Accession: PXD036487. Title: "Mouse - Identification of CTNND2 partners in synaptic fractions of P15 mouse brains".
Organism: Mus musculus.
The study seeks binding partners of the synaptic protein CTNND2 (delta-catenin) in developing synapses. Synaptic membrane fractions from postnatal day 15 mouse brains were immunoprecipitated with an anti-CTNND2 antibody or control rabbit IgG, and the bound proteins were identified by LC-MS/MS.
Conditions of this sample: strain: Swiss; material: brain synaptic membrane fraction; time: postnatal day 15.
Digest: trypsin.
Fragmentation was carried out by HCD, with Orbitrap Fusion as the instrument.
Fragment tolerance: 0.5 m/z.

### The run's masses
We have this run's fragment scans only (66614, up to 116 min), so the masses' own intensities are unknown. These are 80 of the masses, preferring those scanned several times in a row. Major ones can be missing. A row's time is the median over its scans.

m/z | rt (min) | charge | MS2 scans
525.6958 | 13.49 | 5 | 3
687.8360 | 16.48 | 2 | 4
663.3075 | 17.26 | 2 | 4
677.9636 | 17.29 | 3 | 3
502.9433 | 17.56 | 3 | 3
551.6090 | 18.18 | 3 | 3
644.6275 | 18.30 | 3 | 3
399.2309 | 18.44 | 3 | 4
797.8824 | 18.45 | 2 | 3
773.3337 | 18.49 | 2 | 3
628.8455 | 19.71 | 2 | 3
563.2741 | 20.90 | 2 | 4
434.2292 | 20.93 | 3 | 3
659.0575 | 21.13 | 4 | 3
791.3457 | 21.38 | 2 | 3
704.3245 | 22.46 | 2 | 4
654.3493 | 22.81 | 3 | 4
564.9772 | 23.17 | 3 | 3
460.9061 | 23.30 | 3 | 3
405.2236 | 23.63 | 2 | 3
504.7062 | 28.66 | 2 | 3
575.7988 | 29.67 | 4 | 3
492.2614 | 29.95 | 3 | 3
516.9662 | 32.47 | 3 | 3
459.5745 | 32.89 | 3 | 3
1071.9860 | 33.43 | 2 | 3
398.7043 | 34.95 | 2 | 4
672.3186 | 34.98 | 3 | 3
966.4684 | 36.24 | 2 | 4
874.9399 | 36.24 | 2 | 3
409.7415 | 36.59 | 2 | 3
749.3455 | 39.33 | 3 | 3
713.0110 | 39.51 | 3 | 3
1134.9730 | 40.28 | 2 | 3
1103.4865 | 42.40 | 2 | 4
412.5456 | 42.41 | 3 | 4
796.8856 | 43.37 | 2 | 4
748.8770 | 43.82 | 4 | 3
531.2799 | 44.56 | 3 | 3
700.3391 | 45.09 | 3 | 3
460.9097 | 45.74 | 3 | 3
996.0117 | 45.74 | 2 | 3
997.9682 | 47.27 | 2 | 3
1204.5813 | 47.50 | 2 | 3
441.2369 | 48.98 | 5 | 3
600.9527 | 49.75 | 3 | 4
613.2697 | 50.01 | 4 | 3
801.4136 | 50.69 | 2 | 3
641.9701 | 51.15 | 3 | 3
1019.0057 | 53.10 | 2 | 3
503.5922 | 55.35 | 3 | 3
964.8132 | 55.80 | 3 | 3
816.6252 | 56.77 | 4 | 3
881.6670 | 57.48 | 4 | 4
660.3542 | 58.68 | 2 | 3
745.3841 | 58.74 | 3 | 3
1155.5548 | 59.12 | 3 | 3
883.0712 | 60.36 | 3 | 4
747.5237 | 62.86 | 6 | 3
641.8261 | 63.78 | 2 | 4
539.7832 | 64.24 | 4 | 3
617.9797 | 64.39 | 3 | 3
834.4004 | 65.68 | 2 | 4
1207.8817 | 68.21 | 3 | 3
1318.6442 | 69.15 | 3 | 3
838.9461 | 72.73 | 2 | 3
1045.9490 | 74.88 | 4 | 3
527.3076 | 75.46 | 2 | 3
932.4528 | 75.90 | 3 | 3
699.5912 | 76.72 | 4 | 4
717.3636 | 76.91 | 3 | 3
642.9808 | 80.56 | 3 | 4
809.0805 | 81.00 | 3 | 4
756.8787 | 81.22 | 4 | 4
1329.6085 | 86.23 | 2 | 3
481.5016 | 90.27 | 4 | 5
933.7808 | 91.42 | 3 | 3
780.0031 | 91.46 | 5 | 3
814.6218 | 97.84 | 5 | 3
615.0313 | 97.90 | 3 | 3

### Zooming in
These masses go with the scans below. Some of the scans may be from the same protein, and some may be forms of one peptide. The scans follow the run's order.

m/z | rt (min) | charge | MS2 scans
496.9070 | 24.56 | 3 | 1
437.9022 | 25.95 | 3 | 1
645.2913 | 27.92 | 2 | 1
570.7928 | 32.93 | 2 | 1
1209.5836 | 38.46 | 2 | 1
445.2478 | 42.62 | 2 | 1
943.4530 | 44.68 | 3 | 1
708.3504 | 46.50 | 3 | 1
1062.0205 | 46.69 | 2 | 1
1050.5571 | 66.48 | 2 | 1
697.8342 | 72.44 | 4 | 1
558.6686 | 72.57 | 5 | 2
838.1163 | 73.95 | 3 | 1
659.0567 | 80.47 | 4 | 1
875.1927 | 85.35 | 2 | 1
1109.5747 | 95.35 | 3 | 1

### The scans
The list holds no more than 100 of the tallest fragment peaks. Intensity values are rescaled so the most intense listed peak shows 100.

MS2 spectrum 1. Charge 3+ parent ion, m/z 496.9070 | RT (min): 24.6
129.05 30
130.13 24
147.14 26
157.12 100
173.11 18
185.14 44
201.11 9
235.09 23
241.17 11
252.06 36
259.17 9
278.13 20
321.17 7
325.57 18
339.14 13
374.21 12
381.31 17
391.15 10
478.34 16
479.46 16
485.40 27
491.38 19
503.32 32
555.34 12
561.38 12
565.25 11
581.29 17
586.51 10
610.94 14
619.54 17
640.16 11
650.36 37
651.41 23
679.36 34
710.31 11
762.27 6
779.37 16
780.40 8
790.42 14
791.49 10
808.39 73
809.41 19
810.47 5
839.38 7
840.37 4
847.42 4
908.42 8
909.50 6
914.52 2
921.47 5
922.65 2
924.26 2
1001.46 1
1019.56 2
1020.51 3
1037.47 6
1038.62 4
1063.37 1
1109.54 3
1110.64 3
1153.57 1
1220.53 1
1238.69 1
Top hit: NHSLEEEFERAK
Conf.: 99%
Close rivals: nothing close
Ion assignments: y1-18 = 129.05, y1 = 147.14, y2-17 = 201.11, b2-17 = 235.09, b2 = 252.06, b3-18 = 321.17, b3 = 339.14, y3 = 374.21, y6-18^2+ = 381.31, y4 = 503.32, b5 = 581.29, y10^2+ = 619.54, y5 = 650.36, b6 = 710.31, y6 = 779.37, y6 M+1 = 780.40, b7 = 839.38, b7 M+1 = 840.37, y7 = 908.42, y7 M+1 = 909.50, y8-18 = 1019.56, y8-17 = 1020.51, y8 = 1037.47, y8 M+1 = 1038.62

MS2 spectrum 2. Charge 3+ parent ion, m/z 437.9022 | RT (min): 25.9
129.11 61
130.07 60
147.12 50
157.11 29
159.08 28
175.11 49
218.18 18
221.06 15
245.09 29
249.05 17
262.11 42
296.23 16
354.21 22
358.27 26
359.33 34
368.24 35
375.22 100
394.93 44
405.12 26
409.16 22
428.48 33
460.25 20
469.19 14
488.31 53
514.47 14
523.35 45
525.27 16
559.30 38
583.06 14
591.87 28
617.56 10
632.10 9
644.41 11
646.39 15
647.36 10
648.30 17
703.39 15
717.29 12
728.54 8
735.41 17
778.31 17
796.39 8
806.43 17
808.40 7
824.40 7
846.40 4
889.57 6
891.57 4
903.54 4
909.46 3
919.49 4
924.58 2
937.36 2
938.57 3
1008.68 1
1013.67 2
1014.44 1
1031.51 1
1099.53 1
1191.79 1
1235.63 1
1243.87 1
Top hit: EHRWGSALLSR
Conf.: 99%
Close rivals: nothing close
Ion assignments: y1-18 = 157.11, imm W = 159.08, y1 = 175.11, y2-17 = 245.09, b2-18 = 249.05, y2 = 262.11, y3-17 = 358.27, b6-18^2+ = 368.24, y3 = 375.22, y10^3+ = 394.93, b3-18 = 405.12, b8-18^2+ = 460.25, b8^2+ = 469.19, y4 = 488.31, y9-18^2+ = 514.47, y9^2+ = 523.35, y5 = 559.30, y10-18^2+ = 583.06, y10^2+ = 591.87, y6 = 646.39, b5-18 = 648.30, y7 = 703.39, b6-18 = 735.41, a7 = 796.39, b7-18 = 806.43, b7 = 824.40, y8 = 889.57, a8 = 909.46, b8-18 = 919.49, b8 = 937.36

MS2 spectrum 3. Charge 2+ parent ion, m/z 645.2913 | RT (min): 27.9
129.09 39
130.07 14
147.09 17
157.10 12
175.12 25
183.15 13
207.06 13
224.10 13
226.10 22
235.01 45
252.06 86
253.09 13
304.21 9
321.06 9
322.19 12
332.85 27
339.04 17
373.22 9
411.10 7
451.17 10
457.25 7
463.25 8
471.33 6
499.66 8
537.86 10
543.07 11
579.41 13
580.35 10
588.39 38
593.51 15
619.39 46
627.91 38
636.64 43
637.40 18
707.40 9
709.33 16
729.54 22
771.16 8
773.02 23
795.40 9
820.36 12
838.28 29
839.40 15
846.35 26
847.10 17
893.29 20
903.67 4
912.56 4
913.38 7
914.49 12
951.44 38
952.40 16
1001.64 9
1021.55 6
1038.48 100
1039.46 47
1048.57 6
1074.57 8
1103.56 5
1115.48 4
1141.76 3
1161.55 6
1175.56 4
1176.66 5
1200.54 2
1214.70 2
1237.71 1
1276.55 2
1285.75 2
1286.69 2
Relative to scan 1, this peptide measures about 199.13 Da lighter. The peaks in common include that scan's b2, b3 and b7. Shifted by that mass: scan 1's y3 to 175.12 (y1 here), y4 to 304.21 (y2 here), y5 to 451.17 (y3 here), y7 to 709.33 (y5 here), y8 to 838.28 (y6 here).
Top hit: NHSLEEEFER
Conf.: 99%
Close rivals: nothing close
Ion assignments: y1-18 = 157.10, y1 = 175.12, a2 = 224.10, b2-17 = 235.01, b2 = 252.06, y2 = 304.21, b3-18 = 321.06, b3-17 = 322.19, b3 = 339.04, y3 = 451.17, y9-18^2+ = 579.41, y9^2+ = 588.39, precursor-18^2+ = 636.64, y5 = 709.33, y6-18 = 820.36, y6 = 838.28, b7 = 839.40, y7 = 951.44, y7 M+1 = 952.40, y8-17 = 1021.55, y8 = 1038.48, y8 M+1 = 1039.46, b9 = 1115.48, y9 = 1175.56

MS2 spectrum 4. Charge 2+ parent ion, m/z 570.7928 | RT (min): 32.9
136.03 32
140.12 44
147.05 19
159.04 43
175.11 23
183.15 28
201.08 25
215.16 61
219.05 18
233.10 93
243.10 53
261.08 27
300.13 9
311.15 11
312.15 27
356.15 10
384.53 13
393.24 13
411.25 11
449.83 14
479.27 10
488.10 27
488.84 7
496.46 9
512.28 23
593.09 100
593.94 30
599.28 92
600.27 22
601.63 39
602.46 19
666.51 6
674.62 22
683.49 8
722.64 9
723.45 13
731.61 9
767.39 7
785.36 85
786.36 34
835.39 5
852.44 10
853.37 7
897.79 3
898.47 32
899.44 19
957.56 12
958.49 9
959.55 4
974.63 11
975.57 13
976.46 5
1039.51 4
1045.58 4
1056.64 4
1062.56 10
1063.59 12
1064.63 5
Top hit: ELLWSAEHR
Conf.: 99%
Close rivals: nothing close
Ion assignments: imm W = 159.04, y1 = 175.11, a2 = 215.16, b2 = 243.10, y5^2+ = 300.13, y2 = 312.15, b3 = 356.15, y6^2+ = 393.24, y7^2+ = 449.83, y4 = 512.28, y5 = 599.28, y5 M+1 = 600.27, y6-18 = 767.39, y6 = 785.36, y6 M+1 = 786.36, y7 = 898.47, y7 M+1 = 899.44

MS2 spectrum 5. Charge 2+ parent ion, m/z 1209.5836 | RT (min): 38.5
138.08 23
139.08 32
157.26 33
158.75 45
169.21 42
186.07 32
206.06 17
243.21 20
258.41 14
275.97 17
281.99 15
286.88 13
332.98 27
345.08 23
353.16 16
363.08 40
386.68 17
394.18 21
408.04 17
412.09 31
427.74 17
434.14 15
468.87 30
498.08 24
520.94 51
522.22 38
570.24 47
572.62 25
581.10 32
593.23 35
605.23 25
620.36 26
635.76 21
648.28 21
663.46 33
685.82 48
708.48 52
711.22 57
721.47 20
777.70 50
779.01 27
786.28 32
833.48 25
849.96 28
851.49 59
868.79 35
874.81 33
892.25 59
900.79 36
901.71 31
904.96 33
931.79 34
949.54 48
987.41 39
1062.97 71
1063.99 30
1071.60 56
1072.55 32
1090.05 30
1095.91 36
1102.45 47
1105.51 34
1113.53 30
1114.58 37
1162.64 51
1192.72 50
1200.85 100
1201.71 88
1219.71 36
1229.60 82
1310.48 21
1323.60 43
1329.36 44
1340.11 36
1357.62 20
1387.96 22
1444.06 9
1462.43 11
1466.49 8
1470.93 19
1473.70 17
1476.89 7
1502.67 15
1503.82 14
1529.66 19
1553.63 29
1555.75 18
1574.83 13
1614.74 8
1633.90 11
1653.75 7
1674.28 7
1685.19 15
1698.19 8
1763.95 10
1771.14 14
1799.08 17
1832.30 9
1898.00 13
Top hit: RNWISENQEAQNQVTVSASEK
Conf.: 99%
Close rivals: nothing close
Ion assignments: imm W = 158.75, a2 = 243.21, y2 = 275.97, y3-18 = 345.08, y3 = 363.08, y4 = 434.14, y5 = 520.94, b4 = 570.24, y6 = 620.36, y7 = 721.47, b6 = 786.28, b16^2+ = 949.54, precursor-18^2+ = 1200.85, y15-18 = 1614.74, b16 = 1898.00

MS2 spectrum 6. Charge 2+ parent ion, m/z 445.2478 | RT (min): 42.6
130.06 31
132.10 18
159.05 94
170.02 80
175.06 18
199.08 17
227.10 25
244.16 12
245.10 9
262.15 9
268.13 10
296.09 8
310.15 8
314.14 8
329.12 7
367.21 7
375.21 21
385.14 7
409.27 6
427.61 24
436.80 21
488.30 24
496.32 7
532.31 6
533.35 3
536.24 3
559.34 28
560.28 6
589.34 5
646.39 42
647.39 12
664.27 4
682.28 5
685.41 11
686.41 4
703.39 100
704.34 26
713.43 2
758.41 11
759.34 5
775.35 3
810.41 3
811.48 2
Relative to scan 2, the neutral mass is about 422.20 Da lighter. The peaks in common include that scan's y1, y2, y3, y4, y5, y6 and y7.
Top hit: WGSALLSR
Conf.: 99%
Close rivals: nothing close
Ion assignments: y1 = 175.06, b2-17 = 227.10, b2 or y2-18 = 244.16, y2 = 262.15, b3-17 = 314.14, y3 = 375.21, b4-17 = 385.14, y4 = 488.30, y5 = 559.34, y5 M+1 = 560.28, y6 = 646.39, y6 M+1 = 647.39, y7-18 = 685.41, y7 = 703.39, y7 M+1 = 704.34

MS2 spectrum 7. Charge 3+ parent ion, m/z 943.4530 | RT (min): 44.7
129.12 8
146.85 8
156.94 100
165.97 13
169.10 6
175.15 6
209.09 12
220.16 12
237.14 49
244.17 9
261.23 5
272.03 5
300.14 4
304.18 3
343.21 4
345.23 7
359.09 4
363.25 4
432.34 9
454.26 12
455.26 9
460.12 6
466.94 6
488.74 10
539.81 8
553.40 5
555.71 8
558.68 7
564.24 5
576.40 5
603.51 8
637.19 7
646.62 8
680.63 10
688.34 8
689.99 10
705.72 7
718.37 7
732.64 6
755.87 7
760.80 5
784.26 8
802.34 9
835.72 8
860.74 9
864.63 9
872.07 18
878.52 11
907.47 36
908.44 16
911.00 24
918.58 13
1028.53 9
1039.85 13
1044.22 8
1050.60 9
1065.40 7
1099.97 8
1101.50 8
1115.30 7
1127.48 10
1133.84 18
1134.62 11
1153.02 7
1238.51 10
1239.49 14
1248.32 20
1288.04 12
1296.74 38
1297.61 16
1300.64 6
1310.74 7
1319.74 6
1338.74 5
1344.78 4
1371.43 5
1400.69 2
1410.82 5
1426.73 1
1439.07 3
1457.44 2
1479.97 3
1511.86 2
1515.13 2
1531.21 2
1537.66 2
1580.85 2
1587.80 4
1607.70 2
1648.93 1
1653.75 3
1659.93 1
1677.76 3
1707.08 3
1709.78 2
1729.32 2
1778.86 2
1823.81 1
Top hit: VHPGTSITASVTASSLASSS(ph)PPSGHSTPK
Conf.: 80%
Close rivals: anything else (20%)
Ion assignments: y1-18 = 129.12, y1 = 146.85, a2 = 209.09, b2 = 237.14, y2 = 244.17, y3 = 345.23, a4 = 363.25, y4 = 432.34, y9^2+ = 454.26, y10-98^2+ = 488.74, y22-98^3+ = 680.63, b15-18^2+ = 689.99, b9 = 864.63, y9 = 907.47, y9 M+1 = 908.44, precursor-98^3+ = 911.00, b11 = 1050.60, y26-18^2+ or y26-17^2+ = 1239.49, y26^2+ or y12 = 1248.32, y27-18^2+ or y27-17^2+ = 1288.04, y27^2+ = 1296.74, y13 = 1319.74, b17 = 1580.85, y17 = 1677.76, y18 = 1778.86, b20-98 = 1823.81

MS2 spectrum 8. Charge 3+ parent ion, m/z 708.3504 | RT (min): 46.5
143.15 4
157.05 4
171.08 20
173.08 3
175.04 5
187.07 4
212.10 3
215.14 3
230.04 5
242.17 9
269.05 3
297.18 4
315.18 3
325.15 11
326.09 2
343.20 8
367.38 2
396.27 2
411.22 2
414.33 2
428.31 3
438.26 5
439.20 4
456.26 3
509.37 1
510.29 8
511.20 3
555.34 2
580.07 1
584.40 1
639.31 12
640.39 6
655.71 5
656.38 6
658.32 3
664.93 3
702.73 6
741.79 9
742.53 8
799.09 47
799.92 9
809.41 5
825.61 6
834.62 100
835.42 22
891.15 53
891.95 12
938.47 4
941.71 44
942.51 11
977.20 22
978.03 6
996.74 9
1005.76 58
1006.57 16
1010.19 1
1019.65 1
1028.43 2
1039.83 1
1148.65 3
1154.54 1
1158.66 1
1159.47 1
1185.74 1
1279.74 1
Top hit: LGATLANGDRSEEAVEAYTR
Conf.: 99%
Close rivals: nothing close
Ion assignments: a2 = 143.15, y1-18 = 157.05, b2 = 171.08, y1 = 175.04, b3 = 242.17, a4 = 315.18, b4-18 = 325.15, b4 = 343.20, a5 = 428.31, b5-18 = 438.26, b5 = 456.26, y4 = 510.29, y4 M+1 = 511.20, y5 = 639.31, y5 M+1 = 640.39, y13^2+ = 741.79, y14^2+ = 799.09, y7 = 809.41, y15^2+ = 834.62, y16^2+ = 891.15, y8 = 938.47, y17^2+ = 941.71, y18^2+ = 977.20, y19-18^2+ = 996.74, y19^2+ = 1005.76, y10 = 1154.54

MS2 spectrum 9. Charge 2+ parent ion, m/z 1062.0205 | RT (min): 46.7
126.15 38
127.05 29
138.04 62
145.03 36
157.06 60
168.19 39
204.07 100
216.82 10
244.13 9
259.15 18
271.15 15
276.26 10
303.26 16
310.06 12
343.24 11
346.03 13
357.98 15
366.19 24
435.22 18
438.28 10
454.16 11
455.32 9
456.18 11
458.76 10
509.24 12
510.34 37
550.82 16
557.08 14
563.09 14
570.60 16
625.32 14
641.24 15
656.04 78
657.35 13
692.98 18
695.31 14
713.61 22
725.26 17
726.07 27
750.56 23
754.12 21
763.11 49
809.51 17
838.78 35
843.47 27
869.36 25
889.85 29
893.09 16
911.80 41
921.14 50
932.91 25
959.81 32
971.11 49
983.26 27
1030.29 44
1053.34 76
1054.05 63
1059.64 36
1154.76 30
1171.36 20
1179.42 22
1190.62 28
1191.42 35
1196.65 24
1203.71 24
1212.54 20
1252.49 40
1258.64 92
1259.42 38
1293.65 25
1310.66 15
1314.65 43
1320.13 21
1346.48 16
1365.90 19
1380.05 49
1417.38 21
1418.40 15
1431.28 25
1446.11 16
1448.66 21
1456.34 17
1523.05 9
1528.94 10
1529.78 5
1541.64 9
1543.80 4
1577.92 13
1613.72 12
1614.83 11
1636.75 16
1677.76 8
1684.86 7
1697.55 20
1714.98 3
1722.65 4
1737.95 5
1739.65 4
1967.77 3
The same neutral mass as scan 8, at another charge and at about the same time. The peaks in common include scan 8's b4, b5, y4, y7 and y10.
Top hit: LGATLANGDRSEEAVEAYTR
Conf.: 99%
Close rivals: nothing close
Ion assignments: y1-18 = 157.06, y2-17 = 259.15, y2 = 276.26, b4 = 343.24, b5-18 = 438.28, b5 = 456.18, b6-18 = 509.24, y4 = 510.34, b7 = 641.24, y11^2+ = 656.04, y12^2+ = 713.61, y7 = 809.51, precursor-18^2+ = 1053.34, y10 = 1154.76, y11-17 = 1293.65, y11 = 1310.66, b13 = 1314.65, b16 = 1613.72, b16 M+1 = 1614.83, b17 = 1684.86

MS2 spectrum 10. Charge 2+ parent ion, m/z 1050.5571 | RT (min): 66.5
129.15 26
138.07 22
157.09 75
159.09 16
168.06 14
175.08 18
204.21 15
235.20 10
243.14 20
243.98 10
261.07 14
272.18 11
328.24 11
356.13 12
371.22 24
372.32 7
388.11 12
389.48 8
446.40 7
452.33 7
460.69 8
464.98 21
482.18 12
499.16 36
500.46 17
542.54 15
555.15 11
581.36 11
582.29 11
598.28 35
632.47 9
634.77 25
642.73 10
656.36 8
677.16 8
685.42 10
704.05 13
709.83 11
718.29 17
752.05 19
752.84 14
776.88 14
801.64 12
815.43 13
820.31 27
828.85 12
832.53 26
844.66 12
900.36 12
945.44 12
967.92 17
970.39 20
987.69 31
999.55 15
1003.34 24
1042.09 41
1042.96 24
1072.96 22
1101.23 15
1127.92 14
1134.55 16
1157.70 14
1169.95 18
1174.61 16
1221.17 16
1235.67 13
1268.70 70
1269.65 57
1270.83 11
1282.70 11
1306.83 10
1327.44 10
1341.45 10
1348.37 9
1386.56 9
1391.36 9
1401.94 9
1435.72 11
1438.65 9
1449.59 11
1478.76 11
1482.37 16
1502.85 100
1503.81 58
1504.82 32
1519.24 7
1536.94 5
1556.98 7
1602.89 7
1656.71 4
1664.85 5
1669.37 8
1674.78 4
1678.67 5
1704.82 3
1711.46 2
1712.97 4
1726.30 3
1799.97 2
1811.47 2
Top hit: NQQQVPHPAISGNIWAALR
Conf.: 99%
Close rivals: nothing close
Ion assignments: y1-18 = 157.09, imm W = 159.09, y1 = 175.08, b2 = 243.14, b3 = 371.22, b3 M+1 = 372.32, b4-17 = 482.18, b4 = 499.16, b5-17 = 581.36, b5 = 598.28, y14^2+ = 752.05, y15^2+ = 801.64, b7-17 = 815.43, b7 = 832.53, y9 = 987.69, y12 = 1268.70, y12 M+1 = 1269.65, y14 = 1502.85, y14 M+1 = 1503.81, y16-17 = 1712.97

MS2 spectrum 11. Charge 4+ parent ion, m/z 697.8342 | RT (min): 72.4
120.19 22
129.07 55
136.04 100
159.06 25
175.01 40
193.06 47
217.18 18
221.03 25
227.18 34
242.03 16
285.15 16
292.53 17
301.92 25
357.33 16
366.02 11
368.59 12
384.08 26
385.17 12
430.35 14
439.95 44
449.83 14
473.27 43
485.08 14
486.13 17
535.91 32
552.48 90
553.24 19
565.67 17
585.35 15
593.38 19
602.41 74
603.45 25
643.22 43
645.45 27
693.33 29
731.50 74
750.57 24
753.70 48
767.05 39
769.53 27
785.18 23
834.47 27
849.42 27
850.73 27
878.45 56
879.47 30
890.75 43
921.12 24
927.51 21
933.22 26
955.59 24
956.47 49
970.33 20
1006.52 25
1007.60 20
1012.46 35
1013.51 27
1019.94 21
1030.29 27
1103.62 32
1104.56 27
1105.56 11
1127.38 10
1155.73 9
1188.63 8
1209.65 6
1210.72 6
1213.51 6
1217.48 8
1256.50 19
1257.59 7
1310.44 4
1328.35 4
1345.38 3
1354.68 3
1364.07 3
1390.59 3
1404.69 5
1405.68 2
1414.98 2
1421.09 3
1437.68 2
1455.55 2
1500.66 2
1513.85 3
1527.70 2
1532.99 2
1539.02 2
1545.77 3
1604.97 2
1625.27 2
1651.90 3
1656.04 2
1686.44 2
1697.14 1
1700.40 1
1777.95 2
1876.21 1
Top hit: GYYFHTENPFKDWPGAFEEGLKR
Conf.: 99%
Close rivals: nothing close
Ion assignments: imm F = 120.19, imm Y = 136.04, imm W = 159.06, y1 = 175.01, a2 = 193.06, b2 = 221.03, y2-18 = 285.15, y5^2+ = 301.92, b3 = 384.08, y7^2+ = 439.95, b7^2+ = 449.83, y4 = 473.27, y10^2+ = 552.48, y5-17 = 585.35, y15^3+ = 593.38, y5 = 602.41, y5 M+1 = 603.45, y11^2+ = 645.45, y6 = 731.50, b12^2+ = 750.57, y19^3+ = 753.70, y13^2+ = 767.05, b6 = 769.53, b13-18^2+ = 834.47, y7 = 878.45, y7 M+1 = 879.47, y9 = 1006.52, y9 M+1 = 1007.60, b8 = 1012.46, b8 M+1 = 1013.51, y10 = 1103.62, y10 M+1 = 1104.56, b10 = 1256.50, b10 M+1 = 1257.59, y12 = 1404.69, y12 M+1 = 1405.68

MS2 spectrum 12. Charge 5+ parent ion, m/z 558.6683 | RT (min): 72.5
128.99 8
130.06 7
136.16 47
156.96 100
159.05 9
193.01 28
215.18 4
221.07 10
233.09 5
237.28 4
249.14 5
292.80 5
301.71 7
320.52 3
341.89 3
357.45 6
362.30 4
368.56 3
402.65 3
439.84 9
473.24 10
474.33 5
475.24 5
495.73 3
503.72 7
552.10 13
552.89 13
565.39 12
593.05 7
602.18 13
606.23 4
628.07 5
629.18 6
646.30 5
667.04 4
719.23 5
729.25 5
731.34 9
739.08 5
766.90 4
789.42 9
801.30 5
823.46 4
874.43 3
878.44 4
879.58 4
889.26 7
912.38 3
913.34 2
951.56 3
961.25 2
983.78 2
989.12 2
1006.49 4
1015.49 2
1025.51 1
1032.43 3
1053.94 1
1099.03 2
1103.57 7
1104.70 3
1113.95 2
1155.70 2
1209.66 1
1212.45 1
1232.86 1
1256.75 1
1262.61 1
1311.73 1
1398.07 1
Top hit: GYYFHTENPFKDWPGAFEEGLKR at M+1
Conf.: 90%
Close rivals: nothing close
Ion assignments: imm Y = 136.16, y1-18 = 156.96, imm W = 159.05, a2 = 193.01, b2 = 221.07, y4^2+ = 237.28, y5^2+ = 301.71, y7^2+ = 439.84, y4 = 473.24, y9^2+ = 503.72, y10^2+ = 552.10, y5 = 602.18, y6 = 731.34, y13^2+ = 766.90, y7 = 878.44, y9 = 1006.49, y10 = 1103.57, y10 M+1 = 1104.70

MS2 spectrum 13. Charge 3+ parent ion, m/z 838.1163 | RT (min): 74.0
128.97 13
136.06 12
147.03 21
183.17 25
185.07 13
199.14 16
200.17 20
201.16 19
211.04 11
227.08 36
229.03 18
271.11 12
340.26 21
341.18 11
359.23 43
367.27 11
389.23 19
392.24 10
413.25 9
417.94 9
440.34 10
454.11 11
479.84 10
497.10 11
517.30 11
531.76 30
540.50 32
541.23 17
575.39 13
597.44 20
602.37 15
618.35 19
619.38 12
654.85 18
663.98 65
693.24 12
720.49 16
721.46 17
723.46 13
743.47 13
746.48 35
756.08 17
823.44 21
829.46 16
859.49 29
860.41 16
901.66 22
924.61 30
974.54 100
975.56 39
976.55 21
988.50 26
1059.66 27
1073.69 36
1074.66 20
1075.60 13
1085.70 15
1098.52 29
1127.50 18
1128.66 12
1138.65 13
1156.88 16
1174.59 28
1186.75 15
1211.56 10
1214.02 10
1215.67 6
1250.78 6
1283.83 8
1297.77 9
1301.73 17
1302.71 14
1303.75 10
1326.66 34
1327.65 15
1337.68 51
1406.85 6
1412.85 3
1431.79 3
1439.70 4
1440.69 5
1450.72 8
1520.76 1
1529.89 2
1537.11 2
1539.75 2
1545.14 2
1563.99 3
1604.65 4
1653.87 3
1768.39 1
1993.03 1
Top hit: AQALRGPETSSLDLVDIQTQLEK
Conf.: 99%
Close rivals: nothing close
Ion assignments: y1 = 147.03, b2-17 = 183.17, b2 = 200.17, b3 = 271.11, b4-17 = 367.27, y3 = 389.23, y4 = 517.30, b5 = 540.50, b6 = 597.44, y5 = 618.35, b13-18^2+ = 654.85, b13^2+ = 663.98, b14^2+ = 720.49, y6 = 746.48, b8 = 823.44, y7 = 859.49, y7 M+1 = 860.41, b9 = 924.61, y8 = 974.54, y8 M+1 = 975.56, y9 = 1073.69, y9 M+1 = 1074.66, b11 = 1098.52, b22-18^2+ = 1174.59, y10 = 1186.75, b12 = 1211.56, y11-18 = 1283.83, y11 = 1301.73, y11 M+1 = 1302.71, b13 = 1326.66, b13 M+1 = 1327.65, b14 = 1439.70, b14 M+1 = 1440.69, b15-18 = 1520.76, b16 = 1653.87

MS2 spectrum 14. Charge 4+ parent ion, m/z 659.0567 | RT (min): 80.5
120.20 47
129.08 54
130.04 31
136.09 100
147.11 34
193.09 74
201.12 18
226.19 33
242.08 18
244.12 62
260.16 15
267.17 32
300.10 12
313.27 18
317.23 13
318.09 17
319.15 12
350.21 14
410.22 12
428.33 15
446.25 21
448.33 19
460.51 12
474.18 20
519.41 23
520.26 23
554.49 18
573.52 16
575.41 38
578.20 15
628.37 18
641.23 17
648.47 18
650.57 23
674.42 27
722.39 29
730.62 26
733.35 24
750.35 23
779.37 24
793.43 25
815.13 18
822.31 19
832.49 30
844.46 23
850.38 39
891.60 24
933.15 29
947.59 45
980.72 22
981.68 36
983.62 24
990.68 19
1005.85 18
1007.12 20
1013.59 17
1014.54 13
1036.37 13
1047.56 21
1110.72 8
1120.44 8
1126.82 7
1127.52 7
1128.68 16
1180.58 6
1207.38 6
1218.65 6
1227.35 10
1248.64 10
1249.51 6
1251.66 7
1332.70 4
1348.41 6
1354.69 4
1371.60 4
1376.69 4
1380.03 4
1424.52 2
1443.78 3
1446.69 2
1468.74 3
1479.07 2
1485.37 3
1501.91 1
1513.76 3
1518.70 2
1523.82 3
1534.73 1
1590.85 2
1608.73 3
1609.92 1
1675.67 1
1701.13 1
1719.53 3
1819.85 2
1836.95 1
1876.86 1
Top hit: GYYFHTEN(deam)PFKDWPGAFEEGLK
Conf.: 90%
Close rivals: nothing close
Ion assignments: imm F = 120.20, y1-18 = 129.08, imm Y = 136.09, y1 = 147.11, a2 = 193.09, y2-18 = 242.08, y2 = 260.16, y3 = 317.23, y4-18 = 428.33, y4 = 446.25, y9^2+ = 474.18, y5 = 575.41, y6 = 722.39, y7 = 793.43, y8-18 = 832.49, y8 = 850.38, y16^2+ = 933.15, y9 = 947.59, y17^2+ = 983.62, b8 = 1013.59, b8 M+1 = 1014.54, y20^2+ = 1207.38, y11 = 1248.64, y11 M+1 = 1249.51, y12 = 1376.69, y13 = 1523.82

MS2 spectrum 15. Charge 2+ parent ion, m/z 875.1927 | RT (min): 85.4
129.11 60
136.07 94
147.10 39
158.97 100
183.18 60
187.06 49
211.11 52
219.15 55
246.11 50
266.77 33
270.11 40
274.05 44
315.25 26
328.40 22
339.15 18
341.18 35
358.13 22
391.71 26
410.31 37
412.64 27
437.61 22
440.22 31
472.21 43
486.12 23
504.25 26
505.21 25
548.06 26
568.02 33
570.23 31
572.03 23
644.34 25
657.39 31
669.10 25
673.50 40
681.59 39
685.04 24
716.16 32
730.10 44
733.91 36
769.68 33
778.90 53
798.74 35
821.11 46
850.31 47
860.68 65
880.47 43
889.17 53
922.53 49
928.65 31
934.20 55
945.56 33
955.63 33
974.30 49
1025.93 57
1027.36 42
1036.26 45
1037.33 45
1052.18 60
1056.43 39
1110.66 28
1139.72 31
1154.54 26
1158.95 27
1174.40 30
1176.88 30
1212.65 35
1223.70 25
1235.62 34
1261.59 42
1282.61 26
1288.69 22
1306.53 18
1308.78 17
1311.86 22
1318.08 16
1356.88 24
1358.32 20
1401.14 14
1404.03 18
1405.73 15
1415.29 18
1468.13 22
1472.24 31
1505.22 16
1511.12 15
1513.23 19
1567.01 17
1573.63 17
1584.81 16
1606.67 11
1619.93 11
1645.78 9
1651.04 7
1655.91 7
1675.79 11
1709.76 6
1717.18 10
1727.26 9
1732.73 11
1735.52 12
Top hit: none found

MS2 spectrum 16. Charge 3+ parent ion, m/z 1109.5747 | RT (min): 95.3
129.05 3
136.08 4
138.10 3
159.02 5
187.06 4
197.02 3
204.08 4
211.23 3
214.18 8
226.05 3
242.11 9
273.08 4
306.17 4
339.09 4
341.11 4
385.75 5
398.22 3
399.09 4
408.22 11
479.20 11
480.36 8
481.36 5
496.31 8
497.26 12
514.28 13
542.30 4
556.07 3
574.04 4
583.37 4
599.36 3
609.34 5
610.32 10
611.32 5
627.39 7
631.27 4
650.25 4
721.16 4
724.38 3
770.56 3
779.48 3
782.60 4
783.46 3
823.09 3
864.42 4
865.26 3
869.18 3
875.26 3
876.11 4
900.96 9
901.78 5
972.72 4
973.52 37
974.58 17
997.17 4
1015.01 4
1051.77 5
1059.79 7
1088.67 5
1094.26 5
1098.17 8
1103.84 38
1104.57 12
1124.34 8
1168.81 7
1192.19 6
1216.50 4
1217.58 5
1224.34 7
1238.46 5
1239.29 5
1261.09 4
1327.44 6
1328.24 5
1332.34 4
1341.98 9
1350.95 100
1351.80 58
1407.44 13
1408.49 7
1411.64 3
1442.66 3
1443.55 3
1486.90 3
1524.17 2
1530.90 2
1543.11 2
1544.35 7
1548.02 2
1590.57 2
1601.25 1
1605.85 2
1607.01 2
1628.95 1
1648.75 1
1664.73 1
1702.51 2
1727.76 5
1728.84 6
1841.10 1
Top hit: QLNSALPQDIESLTGGLTGSKGADPPEFAALTK
Conf.: 99%
Close rivals: nothing close
Ion assignments: a2 = 214.18, b2 = 242.11, b3-17 = 339.09, b5-18 = 496.31, b5-17 = 497.26, b5 = 514.28, b6-17 = 610.32, b6-17 M+1 = 611.32, b6 = 627.39, y6 = 650.25, b7 = 724.38, y7 = 779.48, y27^3+ = 900.96, y9 = 973.52, y9 M+1 = 974.58, y22^2+ = 1059.79, y10 = 1088.67, precursor-18^3+ = 1103.84, y23^2+ = 1124.34, y12 = 1216.50, y27-18^2+ = 1341.98, y27^2+ = 1350.95, y28^2+ = 1407.44, y29^2+ = 1442.66

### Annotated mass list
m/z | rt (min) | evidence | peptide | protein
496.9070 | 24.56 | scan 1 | NHSLEEEFERAK | Pex5l
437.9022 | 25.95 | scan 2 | EHRWGSALLSR | Pex5l
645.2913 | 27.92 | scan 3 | NHSLEEEFER | Pex5l
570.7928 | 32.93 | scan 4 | ELLWSAEHR | Pex5l
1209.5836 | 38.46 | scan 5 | RNWISENQEAQNQVTVSASEK | Pex5l
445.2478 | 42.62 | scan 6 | WGSALLSR | Pex5l
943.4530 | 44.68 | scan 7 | VHPGTSITASVTASSLASSS(ph)PPSGHSTPK (uncertain) | Ppfia2, if the peptide is right
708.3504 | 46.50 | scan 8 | LGATLANGDRSEEAVEAYTR | Pex5l
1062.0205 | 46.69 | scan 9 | LGATLANGDRSEEAVEAYTR | Pex5l
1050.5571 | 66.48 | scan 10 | NQQQVPHPAISGNIWAALR | Pex5l
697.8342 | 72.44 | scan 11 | GYYFHTENPFKDWPGAFEEGLKR | Pex5l
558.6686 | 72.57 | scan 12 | GYYFHTENPFKDWPGAFEEGLKR at M+1 | Pex5l
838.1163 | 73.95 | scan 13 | AQALRGPETSSLDLVDIQTQLEK | a variant or close relative of Pex5l
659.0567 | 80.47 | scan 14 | GYYFHTEN(deam)PFKDWPGAFEEGLK | Pex5l
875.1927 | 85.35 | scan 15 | unknown | -
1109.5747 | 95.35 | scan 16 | QLNSALPQDIESLTGGLTGSKGADPPEFAALTK | Ppfia2

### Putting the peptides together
- Scans 1, 2, 3, 4, 5, 6, 8, 9, 10, 11, 12, 13 and 14: 11 peptides of PEX5-related protein (Pex5l, Q8C437) or of its close relatives.